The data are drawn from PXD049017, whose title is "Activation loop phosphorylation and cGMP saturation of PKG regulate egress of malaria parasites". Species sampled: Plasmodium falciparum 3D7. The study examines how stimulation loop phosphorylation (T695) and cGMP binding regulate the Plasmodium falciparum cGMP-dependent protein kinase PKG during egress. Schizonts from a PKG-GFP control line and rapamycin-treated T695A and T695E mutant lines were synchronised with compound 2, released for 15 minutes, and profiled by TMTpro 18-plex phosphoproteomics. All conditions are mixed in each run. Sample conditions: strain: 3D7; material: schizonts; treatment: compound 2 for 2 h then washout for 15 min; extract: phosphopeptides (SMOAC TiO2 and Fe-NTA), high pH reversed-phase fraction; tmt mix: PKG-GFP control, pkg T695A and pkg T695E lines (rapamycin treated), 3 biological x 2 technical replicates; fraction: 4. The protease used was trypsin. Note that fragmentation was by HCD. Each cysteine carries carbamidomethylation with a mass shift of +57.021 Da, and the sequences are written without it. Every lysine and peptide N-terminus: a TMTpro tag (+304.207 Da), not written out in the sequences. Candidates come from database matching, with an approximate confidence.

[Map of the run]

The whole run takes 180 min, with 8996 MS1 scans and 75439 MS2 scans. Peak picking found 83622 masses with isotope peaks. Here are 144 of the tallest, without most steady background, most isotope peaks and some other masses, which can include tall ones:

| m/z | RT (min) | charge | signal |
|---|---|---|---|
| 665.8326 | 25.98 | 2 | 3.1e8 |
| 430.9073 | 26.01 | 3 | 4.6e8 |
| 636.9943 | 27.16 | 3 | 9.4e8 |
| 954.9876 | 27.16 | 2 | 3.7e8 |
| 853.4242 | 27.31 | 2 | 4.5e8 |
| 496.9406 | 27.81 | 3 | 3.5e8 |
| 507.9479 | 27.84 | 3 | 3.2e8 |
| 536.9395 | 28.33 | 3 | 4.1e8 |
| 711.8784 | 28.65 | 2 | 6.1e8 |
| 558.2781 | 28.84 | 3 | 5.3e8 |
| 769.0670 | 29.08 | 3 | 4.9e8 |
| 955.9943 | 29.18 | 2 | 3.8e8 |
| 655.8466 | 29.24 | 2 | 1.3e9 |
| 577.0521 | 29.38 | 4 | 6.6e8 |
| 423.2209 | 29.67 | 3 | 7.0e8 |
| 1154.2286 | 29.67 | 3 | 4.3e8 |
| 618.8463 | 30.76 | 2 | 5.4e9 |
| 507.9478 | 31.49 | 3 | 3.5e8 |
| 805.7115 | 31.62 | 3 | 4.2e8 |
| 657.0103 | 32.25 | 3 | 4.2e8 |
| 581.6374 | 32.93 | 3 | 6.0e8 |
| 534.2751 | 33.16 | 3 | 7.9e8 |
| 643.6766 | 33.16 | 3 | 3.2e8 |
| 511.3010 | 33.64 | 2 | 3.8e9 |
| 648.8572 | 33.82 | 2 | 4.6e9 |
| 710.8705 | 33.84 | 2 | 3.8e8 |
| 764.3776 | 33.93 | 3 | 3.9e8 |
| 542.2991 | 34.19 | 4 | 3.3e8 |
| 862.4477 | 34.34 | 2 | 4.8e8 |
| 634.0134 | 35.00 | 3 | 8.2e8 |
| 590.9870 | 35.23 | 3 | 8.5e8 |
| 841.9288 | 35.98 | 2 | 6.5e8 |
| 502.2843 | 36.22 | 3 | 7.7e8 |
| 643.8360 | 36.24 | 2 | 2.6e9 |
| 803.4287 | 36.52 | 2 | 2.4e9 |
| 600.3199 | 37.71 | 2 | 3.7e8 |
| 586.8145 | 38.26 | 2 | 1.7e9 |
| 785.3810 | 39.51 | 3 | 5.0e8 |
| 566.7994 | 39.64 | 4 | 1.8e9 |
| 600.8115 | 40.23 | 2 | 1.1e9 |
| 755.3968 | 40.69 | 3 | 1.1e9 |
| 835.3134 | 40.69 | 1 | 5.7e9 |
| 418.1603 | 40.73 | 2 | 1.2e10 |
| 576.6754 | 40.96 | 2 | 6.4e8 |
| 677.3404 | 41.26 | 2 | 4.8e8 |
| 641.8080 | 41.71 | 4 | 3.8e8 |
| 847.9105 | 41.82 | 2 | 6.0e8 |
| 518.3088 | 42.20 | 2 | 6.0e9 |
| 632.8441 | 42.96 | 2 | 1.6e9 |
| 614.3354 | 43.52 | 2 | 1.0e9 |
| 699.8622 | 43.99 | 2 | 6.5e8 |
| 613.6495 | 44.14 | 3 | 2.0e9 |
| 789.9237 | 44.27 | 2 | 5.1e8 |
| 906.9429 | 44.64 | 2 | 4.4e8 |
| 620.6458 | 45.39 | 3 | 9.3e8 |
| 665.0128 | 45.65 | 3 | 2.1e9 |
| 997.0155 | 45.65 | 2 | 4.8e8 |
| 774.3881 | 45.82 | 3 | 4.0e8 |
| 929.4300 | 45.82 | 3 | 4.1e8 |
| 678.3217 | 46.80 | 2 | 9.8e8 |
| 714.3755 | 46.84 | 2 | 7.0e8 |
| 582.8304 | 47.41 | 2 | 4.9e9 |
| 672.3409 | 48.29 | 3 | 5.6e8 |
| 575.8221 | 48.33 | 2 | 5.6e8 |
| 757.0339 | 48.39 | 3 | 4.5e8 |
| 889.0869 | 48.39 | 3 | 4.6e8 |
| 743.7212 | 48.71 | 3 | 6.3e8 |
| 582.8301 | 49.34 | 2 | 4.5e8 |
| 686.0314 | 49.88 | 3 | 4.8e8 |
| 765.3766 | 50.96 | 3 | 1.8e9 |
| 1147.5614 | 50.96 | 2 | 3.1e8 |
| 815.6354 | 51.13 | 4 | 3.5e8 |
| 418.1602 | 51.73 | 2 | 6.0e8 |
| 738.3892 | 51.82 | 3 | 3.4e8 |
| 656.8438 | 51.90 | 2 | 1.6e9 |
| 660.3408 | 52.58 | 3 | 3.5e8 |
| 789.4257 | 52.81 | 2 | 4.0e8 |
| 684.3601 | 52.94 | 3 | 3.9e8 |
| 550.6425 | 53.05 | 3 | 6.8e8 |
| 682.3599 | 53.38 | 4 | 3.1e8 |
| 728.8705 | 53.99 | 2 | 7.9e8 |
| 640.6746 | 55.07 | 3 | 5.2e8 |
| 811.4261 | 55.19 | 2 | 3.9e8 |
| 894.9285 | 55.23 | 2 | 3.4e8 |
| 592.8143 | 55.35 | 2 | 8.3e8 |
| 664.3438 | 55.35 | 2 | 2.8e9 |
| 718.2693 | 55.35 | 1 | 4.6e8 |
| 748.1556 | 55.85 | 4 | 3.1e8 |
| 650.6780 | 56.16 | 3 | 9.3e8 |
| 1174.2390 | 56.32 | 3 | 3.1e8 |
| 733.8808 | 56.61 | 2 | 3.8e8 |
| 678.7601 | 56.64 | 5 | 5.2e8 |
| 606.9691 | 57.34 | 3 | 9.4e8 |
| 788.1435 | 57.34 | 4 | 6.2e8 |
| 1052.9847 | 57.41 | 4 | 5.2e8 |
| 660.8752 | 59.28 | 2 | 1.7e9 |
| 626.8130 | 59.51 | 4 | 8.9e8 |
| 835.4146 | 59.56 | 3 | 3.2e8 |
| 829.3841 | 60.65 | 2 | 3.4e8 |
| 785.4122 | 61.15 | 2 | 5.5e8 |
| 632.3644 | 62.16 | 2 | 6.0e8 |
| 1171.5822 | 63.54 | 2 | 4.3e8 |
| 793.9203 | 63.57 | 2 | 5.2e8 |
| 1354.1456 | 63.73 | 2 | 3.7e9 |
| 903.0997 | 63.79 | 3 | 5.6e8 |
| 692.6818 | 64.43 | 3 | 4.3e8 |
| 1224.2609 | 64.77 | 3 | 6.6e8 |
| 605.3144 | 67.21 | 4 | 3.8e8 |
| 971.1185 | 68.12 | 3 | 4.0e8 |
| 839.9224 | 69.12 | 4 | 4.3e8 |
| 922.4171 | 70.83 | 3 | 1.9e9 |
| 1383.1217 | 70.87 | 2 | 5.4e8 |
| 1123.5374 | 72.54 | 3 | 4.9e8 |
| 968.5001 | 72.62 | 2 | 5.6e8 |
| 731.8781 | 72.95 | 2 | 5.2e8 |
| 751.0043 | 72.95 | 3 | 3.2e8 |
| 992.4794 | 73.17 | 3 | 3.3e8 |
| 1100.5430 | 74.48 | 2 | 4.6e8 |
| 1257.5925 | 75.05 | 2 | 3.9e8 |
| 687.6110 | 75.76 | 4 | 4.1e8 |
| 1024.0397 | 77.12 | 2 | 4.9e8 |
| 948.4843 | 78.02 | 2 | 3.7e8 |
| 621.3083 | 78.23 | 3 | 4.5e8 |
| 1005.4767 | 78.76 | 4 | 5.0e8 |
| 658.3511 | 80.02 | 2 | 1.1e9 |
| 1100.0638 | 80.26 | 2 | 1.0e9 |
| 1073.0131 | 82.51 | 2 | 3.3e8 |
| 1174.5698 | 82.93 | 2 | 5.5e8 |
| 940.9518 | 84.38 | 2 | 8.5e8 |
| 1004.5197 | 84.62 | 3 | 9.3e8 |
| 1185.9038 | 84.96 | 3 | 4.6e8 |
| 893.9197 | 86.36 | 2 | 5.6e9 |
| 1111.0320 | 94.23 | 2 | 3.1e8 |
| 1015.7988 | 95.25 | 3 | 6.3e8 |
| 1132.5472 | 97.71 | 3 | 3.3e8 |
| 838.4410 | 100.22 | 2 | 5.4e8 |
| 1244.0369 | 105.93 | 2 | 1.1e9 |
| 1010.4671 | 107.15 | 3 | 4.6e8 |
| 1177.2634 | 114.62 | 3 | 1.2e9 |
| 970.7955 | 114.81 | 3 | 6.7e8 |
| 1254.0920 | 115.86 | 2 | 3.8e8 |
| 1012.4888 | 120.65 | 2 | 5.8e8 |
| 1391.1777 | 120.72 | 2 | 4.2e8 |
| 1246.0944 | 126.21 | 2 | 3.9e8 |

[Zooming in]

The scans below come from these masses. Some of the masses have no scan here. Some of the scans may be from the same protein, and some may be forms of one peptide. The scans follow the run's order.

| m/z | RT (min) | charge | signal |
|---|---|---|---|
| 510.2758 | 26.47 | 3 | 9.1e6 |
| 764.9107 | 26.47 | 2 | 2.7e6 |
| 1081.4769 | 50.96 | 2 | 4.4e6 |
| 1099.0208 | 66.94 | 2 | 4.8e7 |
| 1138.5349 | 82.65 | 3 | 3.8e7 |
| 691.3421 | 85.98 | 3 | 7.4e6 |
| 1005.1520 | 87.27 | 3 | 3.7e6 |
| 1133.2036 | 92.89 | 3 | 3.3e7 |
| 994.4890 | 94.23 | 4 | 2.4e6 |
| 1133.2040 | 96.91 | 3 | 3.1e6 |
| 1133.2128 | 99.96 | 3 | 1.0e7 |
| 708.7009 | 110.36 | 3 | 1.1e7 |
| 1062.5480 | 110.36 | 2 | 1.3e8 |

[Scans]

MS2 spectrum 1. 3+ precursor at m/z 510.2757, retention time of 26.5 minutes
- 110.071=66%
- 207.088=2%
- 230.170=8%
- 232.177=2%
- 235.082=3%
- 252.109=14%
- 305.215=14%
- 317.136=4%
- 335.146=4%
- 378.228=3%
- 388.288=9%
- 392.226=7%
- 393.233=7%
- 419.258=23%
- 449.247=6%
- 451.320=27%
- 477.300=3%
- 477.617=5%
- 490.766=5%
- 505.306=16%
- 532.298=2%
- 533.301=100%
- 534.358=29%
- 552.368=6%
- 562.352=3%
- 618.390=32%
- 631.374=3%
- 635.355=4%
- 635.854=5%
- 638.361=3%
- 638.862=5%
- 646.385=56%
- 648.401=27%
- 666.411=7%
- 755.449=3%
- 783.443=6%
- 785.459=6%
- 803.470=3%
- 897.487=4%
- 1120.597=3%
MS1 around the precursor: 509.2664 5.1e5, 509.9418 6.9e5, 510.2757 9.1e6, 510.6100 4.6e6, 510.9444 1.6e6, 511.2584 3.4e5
Peak assignments: Imm-H = 110.071, HN internal = 252.109, cleaved tag = 305.215, b4++ = 392.226, y4-H3PO4++ = 393.233, b1 = 419.258, b5++ = 449.247, y1 = 451.320, p-H3PO4+++ = 477.617, b6-H3PO4++ = 490.766, a2 = 505.306, b2 = 533.301, y2-H3PO4 = 534.358, a3 = 618.390, b3 = 646.385, y3-H3PO4 = 648.401, a4 = 755.449, b4 = 783.443, y4-H3PO4 = 785.459, b5 = 897.487
Sequence: NNIHNT[Phospho]K (firm)
Protein: Uncharacterized protein (PF3D7_0308300, O77324)

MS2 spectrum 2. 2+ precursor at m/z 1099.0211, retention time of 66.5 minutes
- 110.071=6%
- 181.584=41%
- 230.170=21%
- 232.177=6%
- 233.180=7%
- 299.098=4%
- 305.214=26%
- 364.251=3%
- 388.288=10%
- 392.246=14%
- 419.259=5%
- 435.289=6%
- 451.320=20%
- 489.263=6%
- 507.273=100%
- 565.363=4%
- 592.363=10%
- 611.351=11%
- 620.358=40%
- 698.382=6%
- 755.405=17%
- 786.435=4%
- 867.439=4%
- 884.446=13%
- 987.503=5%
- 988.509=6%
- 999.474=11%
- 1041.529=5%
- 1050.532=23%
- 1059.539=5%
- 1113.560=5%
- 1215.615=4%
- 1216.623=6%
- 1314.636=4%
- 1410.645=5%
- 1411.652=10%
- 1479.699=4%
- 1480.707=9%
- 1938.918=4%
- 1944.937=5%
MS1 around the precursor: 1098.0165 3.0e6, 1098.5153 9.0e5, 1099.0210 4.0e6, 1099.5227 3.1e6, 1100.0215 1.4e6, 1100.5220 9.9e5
Peak assignments: cleaved tag = 305.214, a1 = 364.251, b1 = 392.246, y1 = 451.320, b2-H2O = 489.263, b2 = 507.273, a3 = 592.363, y2 = 611.351, b3 = 620.358, y3 = 698.382, y4 = 755.405, b5-H3PO4 = 786.435, y5 = 884.446, b7-H3PO4 = 987.503, b7-H3PO4 13C = 988.509, y6 = 999.474, b9-H3PO4 = 1215.615, b9-H3PO4 13C = 1216.623, y11-H3PO4 = 1479.699
Sequence: SDLPS[Phospho]SNIDEGSCK (tentative); else SDLPSS[Phospho]NIDEGSCK (tentative)
Localization is not certain.
Protein: Uncharacterized protein (PF3D7_0308300, O77324)

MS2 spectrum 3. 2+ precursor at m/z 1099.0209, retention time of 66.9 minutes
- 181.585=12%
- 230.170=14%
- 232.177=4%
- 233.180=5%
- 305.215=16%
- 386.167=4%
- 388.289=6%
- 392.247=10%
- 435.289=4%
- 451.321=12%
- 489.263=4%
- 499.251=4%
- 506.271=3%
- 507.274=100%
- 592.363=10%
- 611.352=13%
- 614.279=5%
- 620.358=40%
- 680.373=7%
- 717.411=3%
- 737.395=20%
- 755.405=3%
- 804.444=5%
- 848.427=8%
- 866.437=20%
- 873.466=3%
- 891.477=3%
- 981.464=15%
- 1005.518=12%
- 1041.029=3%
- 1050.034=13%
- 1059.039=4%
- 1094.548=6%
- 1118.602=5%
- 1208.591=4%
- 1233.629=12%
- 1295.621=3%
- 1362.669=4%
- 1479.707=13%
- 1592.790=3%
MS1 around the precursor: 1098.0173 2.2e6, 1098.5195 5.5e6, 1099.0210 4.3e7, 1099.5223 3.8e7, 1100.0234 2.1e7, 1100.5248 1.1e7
Peak assignments: cleaved tag = 305.215, PSSN internal = 386.167, b1 = 392.247, y1 = 451.321, b2-H2O = 489.263, PSSNI internal = 499.251, b2 = 507.274, a3 = 592.363, y2 = 611.352, PSSNID internal = 614.279, b3 = 620.358, y3-H3PO4 = 680.373, b4 = 717.411, y4-H3PO4 = 737.395, b5 = 804.444, y5-H3PO4 = 866.437, b6-H2O = 873.466, b6 = 891.477, y6-H3PO4 = 981.464, b7 = 1005.518, p-H3PO4++ = 1050.034, y7-H3PO4 = 1094.548, b8 = 1118.602, y8-H3PO4 = 1208.591, b9 = 1233.629, y9-H3PO4 = 1295.621, b10 = 1362.669, y11-H3PO4 = 1479.707, y12-H3PO4 = 1592.790
Sequence: SDLPSSNIDEGS[Phospho]CK (firm)
Protein: Uncharacterized protein (PF3D7_0308300, O77324)

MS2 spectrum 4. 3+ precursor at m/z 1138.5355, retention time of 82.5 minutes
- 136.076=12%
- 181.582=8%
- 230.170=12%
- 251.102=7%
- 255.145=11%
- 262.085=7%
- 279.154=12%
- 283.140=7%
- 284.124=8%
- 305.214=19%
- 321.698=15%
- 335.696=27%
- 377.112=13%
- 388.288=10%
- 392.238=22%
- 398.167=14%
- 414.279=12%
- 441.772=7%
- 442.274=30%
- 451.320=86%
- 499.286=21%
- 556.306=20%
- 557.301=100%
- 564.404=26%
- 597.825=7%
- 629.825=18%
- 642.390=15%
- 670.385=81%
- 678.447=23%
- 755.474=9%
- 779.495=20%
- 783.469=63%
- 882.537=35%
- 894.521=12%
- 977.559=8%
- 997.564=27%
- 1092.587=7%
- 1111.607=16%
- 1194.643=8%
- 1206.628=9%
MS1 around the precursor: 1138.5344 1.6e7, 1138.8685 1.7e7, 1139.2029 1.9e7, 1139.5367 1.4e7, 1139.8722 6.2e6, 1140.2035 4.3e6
Peak assignments: Imm-Y = 136.076, NM[Oxidation] internal = 262.085, b2++ = 279.154, cleaved tag = 305.214, b3++ = 335.696, DNM[Oxidation] internal = 377.112, b4++ = 392.238, a1 = 414.279, b5++ = 441.772, b1 = 442.274, y1 = 451.320, b6++ = 499.286, b7++ = 556.306, b2 = 557.301, y2 = 564.404, b8++ = 629.825, a3 = 642.390, b3 = 670.385, y3 = 678.447, a4 = 755.474, y4 = 779.495, b4 = 783.469, b5 = 882.537, y5 = 894.521, y6-CH4SO = 977.559, b6 = 997.564, y7-CH4SO = 1092.587, b7 = 1111.607, b8-CH4SO = 1194.643, y8-CH4SO = 1206.628
Sequence: HDIIVDNM[Oxidation]VNS[Phospho]VDYQNDM[Oxidation]DTNIK (fair); else HDIIVDNM[Oxidation]VNSVDY[Phospho]QNDM[Oxidation]DTNIK (speculative)
Localization is not certain.
Protein: Uncharacterized protein (PF3D7_0308300, O77324)

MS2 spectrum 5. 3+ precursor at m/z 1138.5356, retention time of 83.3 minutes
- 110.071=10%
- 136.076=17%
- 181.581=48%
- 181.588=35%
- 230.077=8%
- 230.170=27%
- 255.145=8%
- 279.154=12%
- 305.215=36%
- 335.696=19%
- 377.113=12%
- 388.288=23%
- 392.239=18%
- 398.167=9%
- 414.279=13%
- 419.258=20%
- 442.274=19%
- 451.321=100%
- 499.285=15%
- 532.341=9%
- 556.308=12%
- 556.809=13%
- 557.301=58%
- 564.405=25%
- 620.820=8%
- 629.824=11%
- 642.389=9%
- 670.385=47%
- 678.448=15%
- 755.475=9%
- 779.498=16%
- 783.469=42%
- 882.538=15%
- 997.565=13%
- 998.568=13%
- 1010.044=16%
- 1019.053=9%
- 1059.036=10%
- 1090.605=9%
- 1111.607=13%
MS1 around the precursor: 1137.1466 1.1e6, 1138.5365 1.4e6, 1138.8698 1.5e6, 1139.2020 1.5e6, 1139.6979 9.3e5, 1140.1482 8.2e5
Peak assignments: Imm-H = 110.071, Imm-Y = 136.076, DN internal = 230.077, b2++ = 279.154, cleaved tag = 305.215, b3++ = 335.696, DNM[Oxidation] internal = 377.113, b4++ = 392.239, a1 = 414.279, b1 = 442.274, y1 = 451.321, b6++ = 499.285, b7++ = 556.308, b7++ 13C = 556.809, b2 = 557.301, y2 = 564.405, b8-H2O++ = 620.820, b8++ = 629.824, a3 = 642.389, b3 = 670.385, y3 = 678.448, a4 = 755.475, y4 = 779.498, b4 = 783.469, b5 = 882.538, b6 = 997.565, b6 13C = 998.568, b7 = 1111.607
Sequence: HDIIVDNM[Oxidation]VNS[Phospho]VDYQNDM[Oxidation]DTNIK (fair); else HDIIVDNM[Oxidation]VNSVDY[Phospho]QNDM[Oxidation]DTNIK (speculative)
Localization is not certain.
Protein: Uncharacterized protein (PF3D7_0308300, O77324)

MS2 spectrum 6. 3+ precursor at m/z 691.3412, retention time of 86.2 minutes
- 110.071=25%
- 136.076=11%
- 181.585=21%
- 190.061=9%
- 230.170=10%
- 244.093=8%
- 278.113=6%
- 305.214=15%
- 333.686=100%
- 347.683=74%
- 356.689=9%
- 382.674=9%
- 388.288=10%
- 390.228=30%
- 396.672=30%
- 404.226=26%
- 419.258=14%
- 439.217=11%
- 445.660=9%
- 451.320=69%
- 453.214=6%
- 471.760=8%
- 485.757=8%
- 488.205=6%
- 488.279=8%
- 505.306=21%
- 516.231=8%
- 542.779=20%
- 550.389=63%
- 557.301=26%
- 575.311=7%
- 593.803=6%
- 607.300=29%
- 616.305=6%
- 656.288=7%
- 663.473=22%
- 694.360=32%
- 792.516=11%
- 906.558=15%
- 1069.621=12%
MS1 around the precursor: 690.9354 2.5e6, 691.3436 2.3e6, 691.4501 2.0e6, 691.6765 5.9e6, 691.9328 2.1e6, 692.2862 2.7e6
Peak assignments: Imm-H = 110.071, Imm-Y = 136.076, cleaved tag = 305.214, b4-H3PO4++ = 396.672, b1 = 419.258, b4++ = 445.660, y1 = 451.320, b5-H3PO4++ = 453.214, b2-H3PO4 = 488.279, y2 = 550.389, b8-H3PO4++ = 656.288, y3 = 663.473, y4 = 792.516, y5 = 906.558, y6 = 1069.621
Sequence: NS[Phospho]S[Phospho]HLYNEIVK (firm)
Protein: Uncharacterized protein (PF3D7_0308300, O77324)

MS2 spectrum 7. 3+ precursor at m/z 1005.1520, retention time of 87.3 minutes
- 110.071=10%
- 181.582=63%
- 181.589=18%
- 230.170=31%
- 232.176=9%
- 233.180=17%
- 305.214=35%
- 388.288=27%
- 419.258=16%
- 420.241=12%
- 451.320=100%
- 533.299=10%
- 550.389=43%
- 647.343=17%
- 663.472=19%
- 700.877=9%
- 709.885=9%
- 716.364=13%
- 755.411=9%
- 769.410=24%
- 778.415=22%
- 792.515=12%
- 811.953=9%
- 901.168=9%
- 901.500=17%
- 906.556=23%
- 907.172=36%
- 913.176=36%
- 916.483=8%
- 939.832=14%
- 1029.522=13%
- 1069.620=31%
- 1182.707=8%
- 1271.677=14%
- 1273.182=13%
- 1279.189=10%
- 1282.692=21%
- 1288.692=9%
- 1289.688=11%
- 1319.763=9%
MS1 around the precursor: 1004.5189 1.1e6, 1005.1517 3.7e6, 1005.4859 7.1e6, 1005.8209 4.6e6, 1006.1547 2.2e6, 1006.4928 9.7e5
Against scan 6, the neutral mass is about 941.43 Da heavier. The peaks in common include that scan's b1, y1, y2, y3, y4, y5 and y6.
Peak assignments: Imm-H = 110.071, cleaved tag = 305.214, b1 = 419.258, y1 = 451.320, b2 = 533.299, y2 = 550.389, b3 = 647.343, y3 = 663.472, b4-H3PO4 = 716.364, y4 = 792.515, y5 = 906.556, y6 = 1069.620, y7 = 1182.707, y8 = 1319.763
Sequence: NNNS[Phospho]KNS[Phospho]S[Phospho]HLYNEIVK (firm)
Protein: Uncharacterized protein (PF3D7_0308300, O77324)

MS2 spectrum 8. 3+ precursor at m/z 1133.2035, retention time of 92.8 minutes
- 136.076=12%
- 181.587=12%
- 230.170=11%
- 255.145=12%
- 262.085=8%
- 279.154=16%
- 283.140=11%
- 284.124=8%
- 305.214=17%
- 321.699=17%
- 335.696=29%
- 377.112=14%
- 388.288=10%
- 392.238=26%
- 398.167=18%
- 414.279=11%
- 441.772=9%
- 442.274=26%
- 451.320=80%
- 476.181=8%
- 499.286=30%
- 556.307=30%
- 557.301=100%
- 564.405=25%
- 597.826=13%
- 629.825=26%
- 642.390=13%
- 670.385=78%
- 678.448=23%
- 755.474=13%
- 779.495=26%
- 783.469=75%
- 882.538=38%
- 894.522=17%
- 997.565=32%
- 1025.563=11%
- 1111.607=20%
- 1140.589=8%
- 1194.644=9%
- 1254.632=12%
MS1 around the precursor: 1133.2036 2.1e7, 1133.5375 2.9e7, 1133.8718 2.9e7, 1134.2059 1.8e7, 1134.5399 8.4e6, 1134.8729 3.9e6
Peak assignments: Imm-Y = 136.076, NM[Oxidation] internal = 262.085, b2++ = 279.154, cleaved tag = 305.214, b3++ = 335.696, DNM[Oxidation] internal = 377.112, b4++ = 392.238, a1 = 414.279, b5++ = 441.772, b1 = 442.274, y1 = 451.320, VDNM[Oxidation] internal = 476.181, b6++ = 499.286, b7++ = 556.307, b2 = 557.301, y2 = 564.405, b8++ = 629.825, a3 = 642.390, b3 = 670.385, y3 = 678.448, a4 = 755.474, y4 = 779.495, b4 = 783.469, b5 = 882.538, y5 = 894.522, b6 = 997.565, y6 = 1025.563, b7 = 1111.607, y7 = 1140.589, b8-CH4SO = 1194.644, y8 = 1254.632
Sequence: HDIIVDNM[Oxidation]VNS[Phospho]VDYQNDMDTNIK (good); else HDIIVDNM[Oxidation]VNSVDY[Phospho]QNDMDTNIK (speculative)
Localization is not certain.
Protein: Uncharacterized protein (PF3D7_0308300, O77324)

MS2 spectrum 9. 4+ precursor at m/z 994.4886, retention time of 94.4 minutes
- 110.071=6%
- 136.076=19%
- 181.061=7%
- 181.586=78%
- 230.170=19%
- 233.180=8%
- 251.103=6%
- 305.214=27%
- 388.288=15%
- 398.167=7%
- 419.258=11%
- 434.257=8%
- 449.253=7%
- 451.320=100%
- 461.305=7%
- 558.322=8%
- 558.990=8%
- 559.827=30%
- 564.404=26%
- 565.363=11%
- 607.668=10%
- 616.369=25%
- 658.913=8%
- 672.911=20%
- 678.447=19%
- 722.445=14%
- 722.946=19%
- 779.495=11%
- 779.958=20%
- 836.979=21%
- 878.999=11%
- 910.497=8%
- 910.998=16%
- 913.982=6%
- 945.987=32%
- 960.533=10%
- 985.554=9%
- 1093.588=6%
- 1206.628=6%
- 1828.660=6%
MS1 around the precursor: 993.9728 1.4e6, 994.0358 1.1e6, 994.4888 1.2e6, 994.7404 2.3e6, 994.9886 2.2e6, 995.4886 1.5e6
Compared with scan 8, the neutral mass is about 577.34 Da heavier. Shared peaks include that scan's y1, y2, y3 and y4.
Peak assignments: Imm-H = 110.071, Imm-Y = 136.076, cleaved tag = 305.214, b1 = 434.257, y1 = 451.320, b9+++ = 558.322, b4++ = 559.827, y2 = 564.404, b5++ = 616.369, b6++ = 672.911, y3 = 678.447, b7++ = 722.445, b7++ 13C = 722.946, y4 = 779.495, b8++ = 779.958, b9++ = 836.979, b10++ = 910.497, b10++ 13C = 910.998, y8-CH4SO = 1206.628
Sequence: EKHDIIVDNM[Oxidation]VNSVDY[Phospho]QNDM[Oxidation]DTNIK (tentative); else EKHDIIVDNM[Oxidation]VNS[Phospho]VDYQNDM[Oxidation]DTNIK (speculative)
Localization is not certain.
Protein: Uncharacterized protein (PF3D7_0308300, O77324)

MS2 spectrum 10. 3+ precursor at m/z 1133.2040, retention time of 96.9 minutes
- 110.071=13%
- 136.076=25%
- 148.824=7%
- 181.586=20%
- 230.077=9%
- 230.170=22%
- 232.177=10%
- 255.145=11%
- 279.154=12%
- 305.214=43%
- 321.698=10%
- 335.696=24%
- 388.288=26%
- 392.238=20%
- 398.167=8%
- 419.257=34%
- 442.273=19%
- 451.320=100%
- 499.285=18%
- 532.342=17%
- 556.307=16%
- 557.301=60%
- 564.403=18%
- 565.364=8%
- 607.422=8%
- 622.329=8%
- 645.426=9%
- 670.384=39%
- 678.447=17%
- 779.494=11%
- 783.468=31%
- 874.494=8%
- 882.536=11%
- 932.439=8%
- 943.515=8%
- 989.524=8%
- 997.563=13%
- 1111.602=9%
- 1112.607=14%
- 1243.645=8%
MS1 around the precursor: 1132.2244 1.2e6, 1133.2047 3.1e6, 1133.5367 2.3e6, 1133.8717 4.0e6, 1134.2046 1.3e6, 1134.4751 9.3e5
The same precursor as scan 8, but 4 min later. A modification may sit on another residue here, which would move the fragments between the two sites. The peaks in common include scan 8's b6, b6++, b7, b7++, y1, y2, y3 and y4.
Peak assignments: Imm-H = 110.071, Imm-Y = 136.076, DN internal = 230.077, b2++ = 279.154, cleaved tag = 305.214, b3++ = 335.696, b4++ = 392.238, b1 = 442.273, y1 = 451.320, b6++ = 499.285, b7++ = 556.307, b2 = 557.301, y2 = 564.403, b3 = 670.384, y3 = 678.447, y4 = 779.494, b4 = 783.468, b5 = 882.536, b6 = 997.563, b7 = 1111.602
Sequence: HDIIVDNMVNS[Phospho]VDYQNDM[Oxidation]DTNIK (tentative); else HDIIVDNM[Oxidation]VNS[Phospho]VDYQNDMDTNIK (speculative); else HDIIVDNMVNSVDY[Phospho]QNDM[Oxidation]DTNIK (speculative)
Localization is not certain.
Protein: Uncharacterized protein (PF3D7_0308300, O77324)

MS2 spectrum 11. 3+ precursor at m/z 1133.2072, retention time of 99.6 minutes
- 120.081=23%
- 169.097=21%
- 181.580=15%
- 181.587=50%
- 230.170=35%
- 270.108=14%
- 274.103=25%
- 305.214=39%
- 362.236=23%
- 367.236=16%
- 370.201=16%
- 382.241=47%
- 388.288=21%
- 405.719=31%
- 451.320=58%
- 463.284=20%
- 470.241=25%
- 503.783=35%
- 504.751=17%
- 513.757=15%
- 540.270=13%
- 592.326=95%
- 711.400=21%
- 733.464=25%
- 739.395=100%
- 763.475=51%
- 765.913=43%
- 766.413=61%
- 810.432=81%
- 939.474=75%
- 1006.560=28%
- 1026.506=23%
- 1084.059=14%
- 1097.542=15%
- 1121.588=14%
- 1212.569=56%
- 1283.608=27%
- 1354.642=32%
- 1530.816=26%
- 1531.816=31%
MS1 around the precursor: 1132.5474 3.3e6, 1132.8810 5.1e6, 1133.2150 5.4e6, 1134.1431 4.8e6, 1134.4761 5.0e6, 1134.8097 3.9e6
Peak assignments: cleaved tag = 305.214, y1 = 451.320
Sequence: HDIIVDNM[Oxidation]VNSVDY[Phospho]QNDMDTNIK (speculative); else HDIIVDNM[Oxidation]VNSVDYQNDMDT[Phospho]NIK (speculative); else HDIIVDNM[Oxidation]VNS[Phospho]VDYQNDMDTNIK (speculative); else HDIIVDNMVNSVDYQNDM[Oxidation]DT[Phospho]NIK (speculative)
Localization is not certain.
Protein: Uncharacterized protein (PF3D7_0308300, O77324), if the peptide is right

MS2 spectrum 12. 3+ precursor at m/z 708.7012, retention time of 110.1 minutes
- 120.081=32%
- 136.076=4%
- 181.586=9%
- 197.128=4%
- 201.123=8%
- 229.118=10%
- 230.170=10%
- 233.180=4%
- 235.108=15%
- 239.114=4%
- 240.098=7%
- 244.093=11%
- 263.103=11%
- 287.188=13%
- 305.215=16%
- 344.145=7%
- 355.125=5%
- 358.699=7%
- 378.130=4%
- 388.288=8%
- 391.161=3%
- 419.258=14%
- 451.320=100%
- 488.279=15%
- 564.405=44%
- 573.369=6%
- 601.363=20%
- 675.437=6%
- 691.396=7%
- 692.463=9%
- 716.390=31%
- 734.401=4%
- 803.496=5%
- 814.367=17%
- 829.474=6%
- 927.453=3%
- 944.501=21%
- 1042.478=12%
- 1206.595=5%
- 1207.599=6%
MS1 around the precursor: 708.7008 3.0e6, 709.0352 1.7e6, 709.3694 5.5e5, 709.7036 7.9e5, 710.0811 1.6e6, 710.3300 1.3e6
Peak assignments: Imm-F = 120.081, ID-CO internal = 201.123, ID internal = 229.118, DF-CO internal = 235.108, DQ internal = 244.093, DF internal = 263.103, cleaved tag = 305.215, DLD internal = 344.145, DFD internal = 378.130, FDQ internal = 391.161, b1 = 419.258, y1 = 451.320, b2-H3PO4 = 488.279, y2 = 564.405, b3-H3PO4 = 601.363, y3-NH3 = 675.437, y3 = 692.463, b4-H3PO4 = 716.390, y4-NH3 = 803.496, b4 = 814.367, b5-H3PO4 = 829.474, b5 = 927.453, b6-H3PO4 = 944.501, b6 = 1042.478, b8-H3PO4 = 1206.595, b8-H3PO4 13C = 1207.599
Sequence: NS[Phospho]IDLDFDQQIK (firm)
Protein: Uncharacterized protein (PF3D7_0308300, O77324)

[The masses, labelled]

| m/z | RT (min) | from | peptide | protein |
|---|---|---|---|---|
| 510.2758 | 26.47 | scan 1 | NNIHNT[Phospho]K | Uncharacterized protein (O77324) |
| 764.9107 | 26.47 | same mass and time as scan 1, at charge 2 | NNIHNT[Phospho]K | Uncharacterized protein (O77324) |
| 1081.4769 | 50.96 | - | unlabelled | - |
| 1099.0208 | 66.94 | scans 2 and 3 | SDLPSSNIDEGS[Phospho]CK | Uncharacterized protein (O77324) |
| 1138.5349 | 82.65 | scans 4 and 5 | HDIIVDNM[Oxidation]VNS[Phospho]VDYQNDM[Oxidation]DTNIK (site uncertain) | Uncharacterized protein (O77324) |
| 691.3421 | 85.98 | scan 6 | NS[Phospho]S[Phospho]HLYNEIVK | Uncharacterized protein (O77324) |
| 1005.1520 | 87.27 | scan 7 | NNNS[Phospho]KNS[Phospho]S[Phospho]HLYNEIVK | Uncharacterized protein (O77324) |
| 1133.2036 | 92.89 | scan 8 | HDIIVDNM[Oxidation]VNS[Phospho]VDYQNDMDTNIK (site uncertain) | Uncharacterized protein (O77324) |
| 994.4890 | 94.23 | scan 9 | EKHDIIVDNM[Oxidation]VNSVDY[Phospho]QNDM[Oxidation]DTNIK (site uncertain) | Uncharacterized protein (O77324) |
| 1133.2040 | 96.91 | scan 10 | HDIIVDNMVNS[Phospho]VDYQNDM[Oxidation]DTNIK (site uncertain) | Uncharacterized protein (O77324) |
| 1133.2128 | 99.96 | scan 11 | HDIIVDNM[Oxidation]VNSVDY[Phospho]QNDMDTNIK (only a guess) | Uncharacterized protein (O77324), if the peptide is right |
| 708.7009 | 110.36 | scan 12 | NS[Phospho]IDLDFDQQIK | Uncharacterized protein (O77324) |
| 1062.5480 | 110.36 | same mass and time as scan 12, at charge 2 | NS[Phospho]IDLDFDQQIK | Uncharacterized protein (O77324) |

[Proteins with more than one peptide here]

- Scans 1, 2, 3, 4, 5, 6, 7, 8, 9, 10 and 12: 7 peptides of Uncharacterized protein (PF3D7_0308300, O77324). These scans cover residues 169-180, 185-200, 229-235, 261-285 and 302-315 of its 337 residues. Scan 11 may belong here too.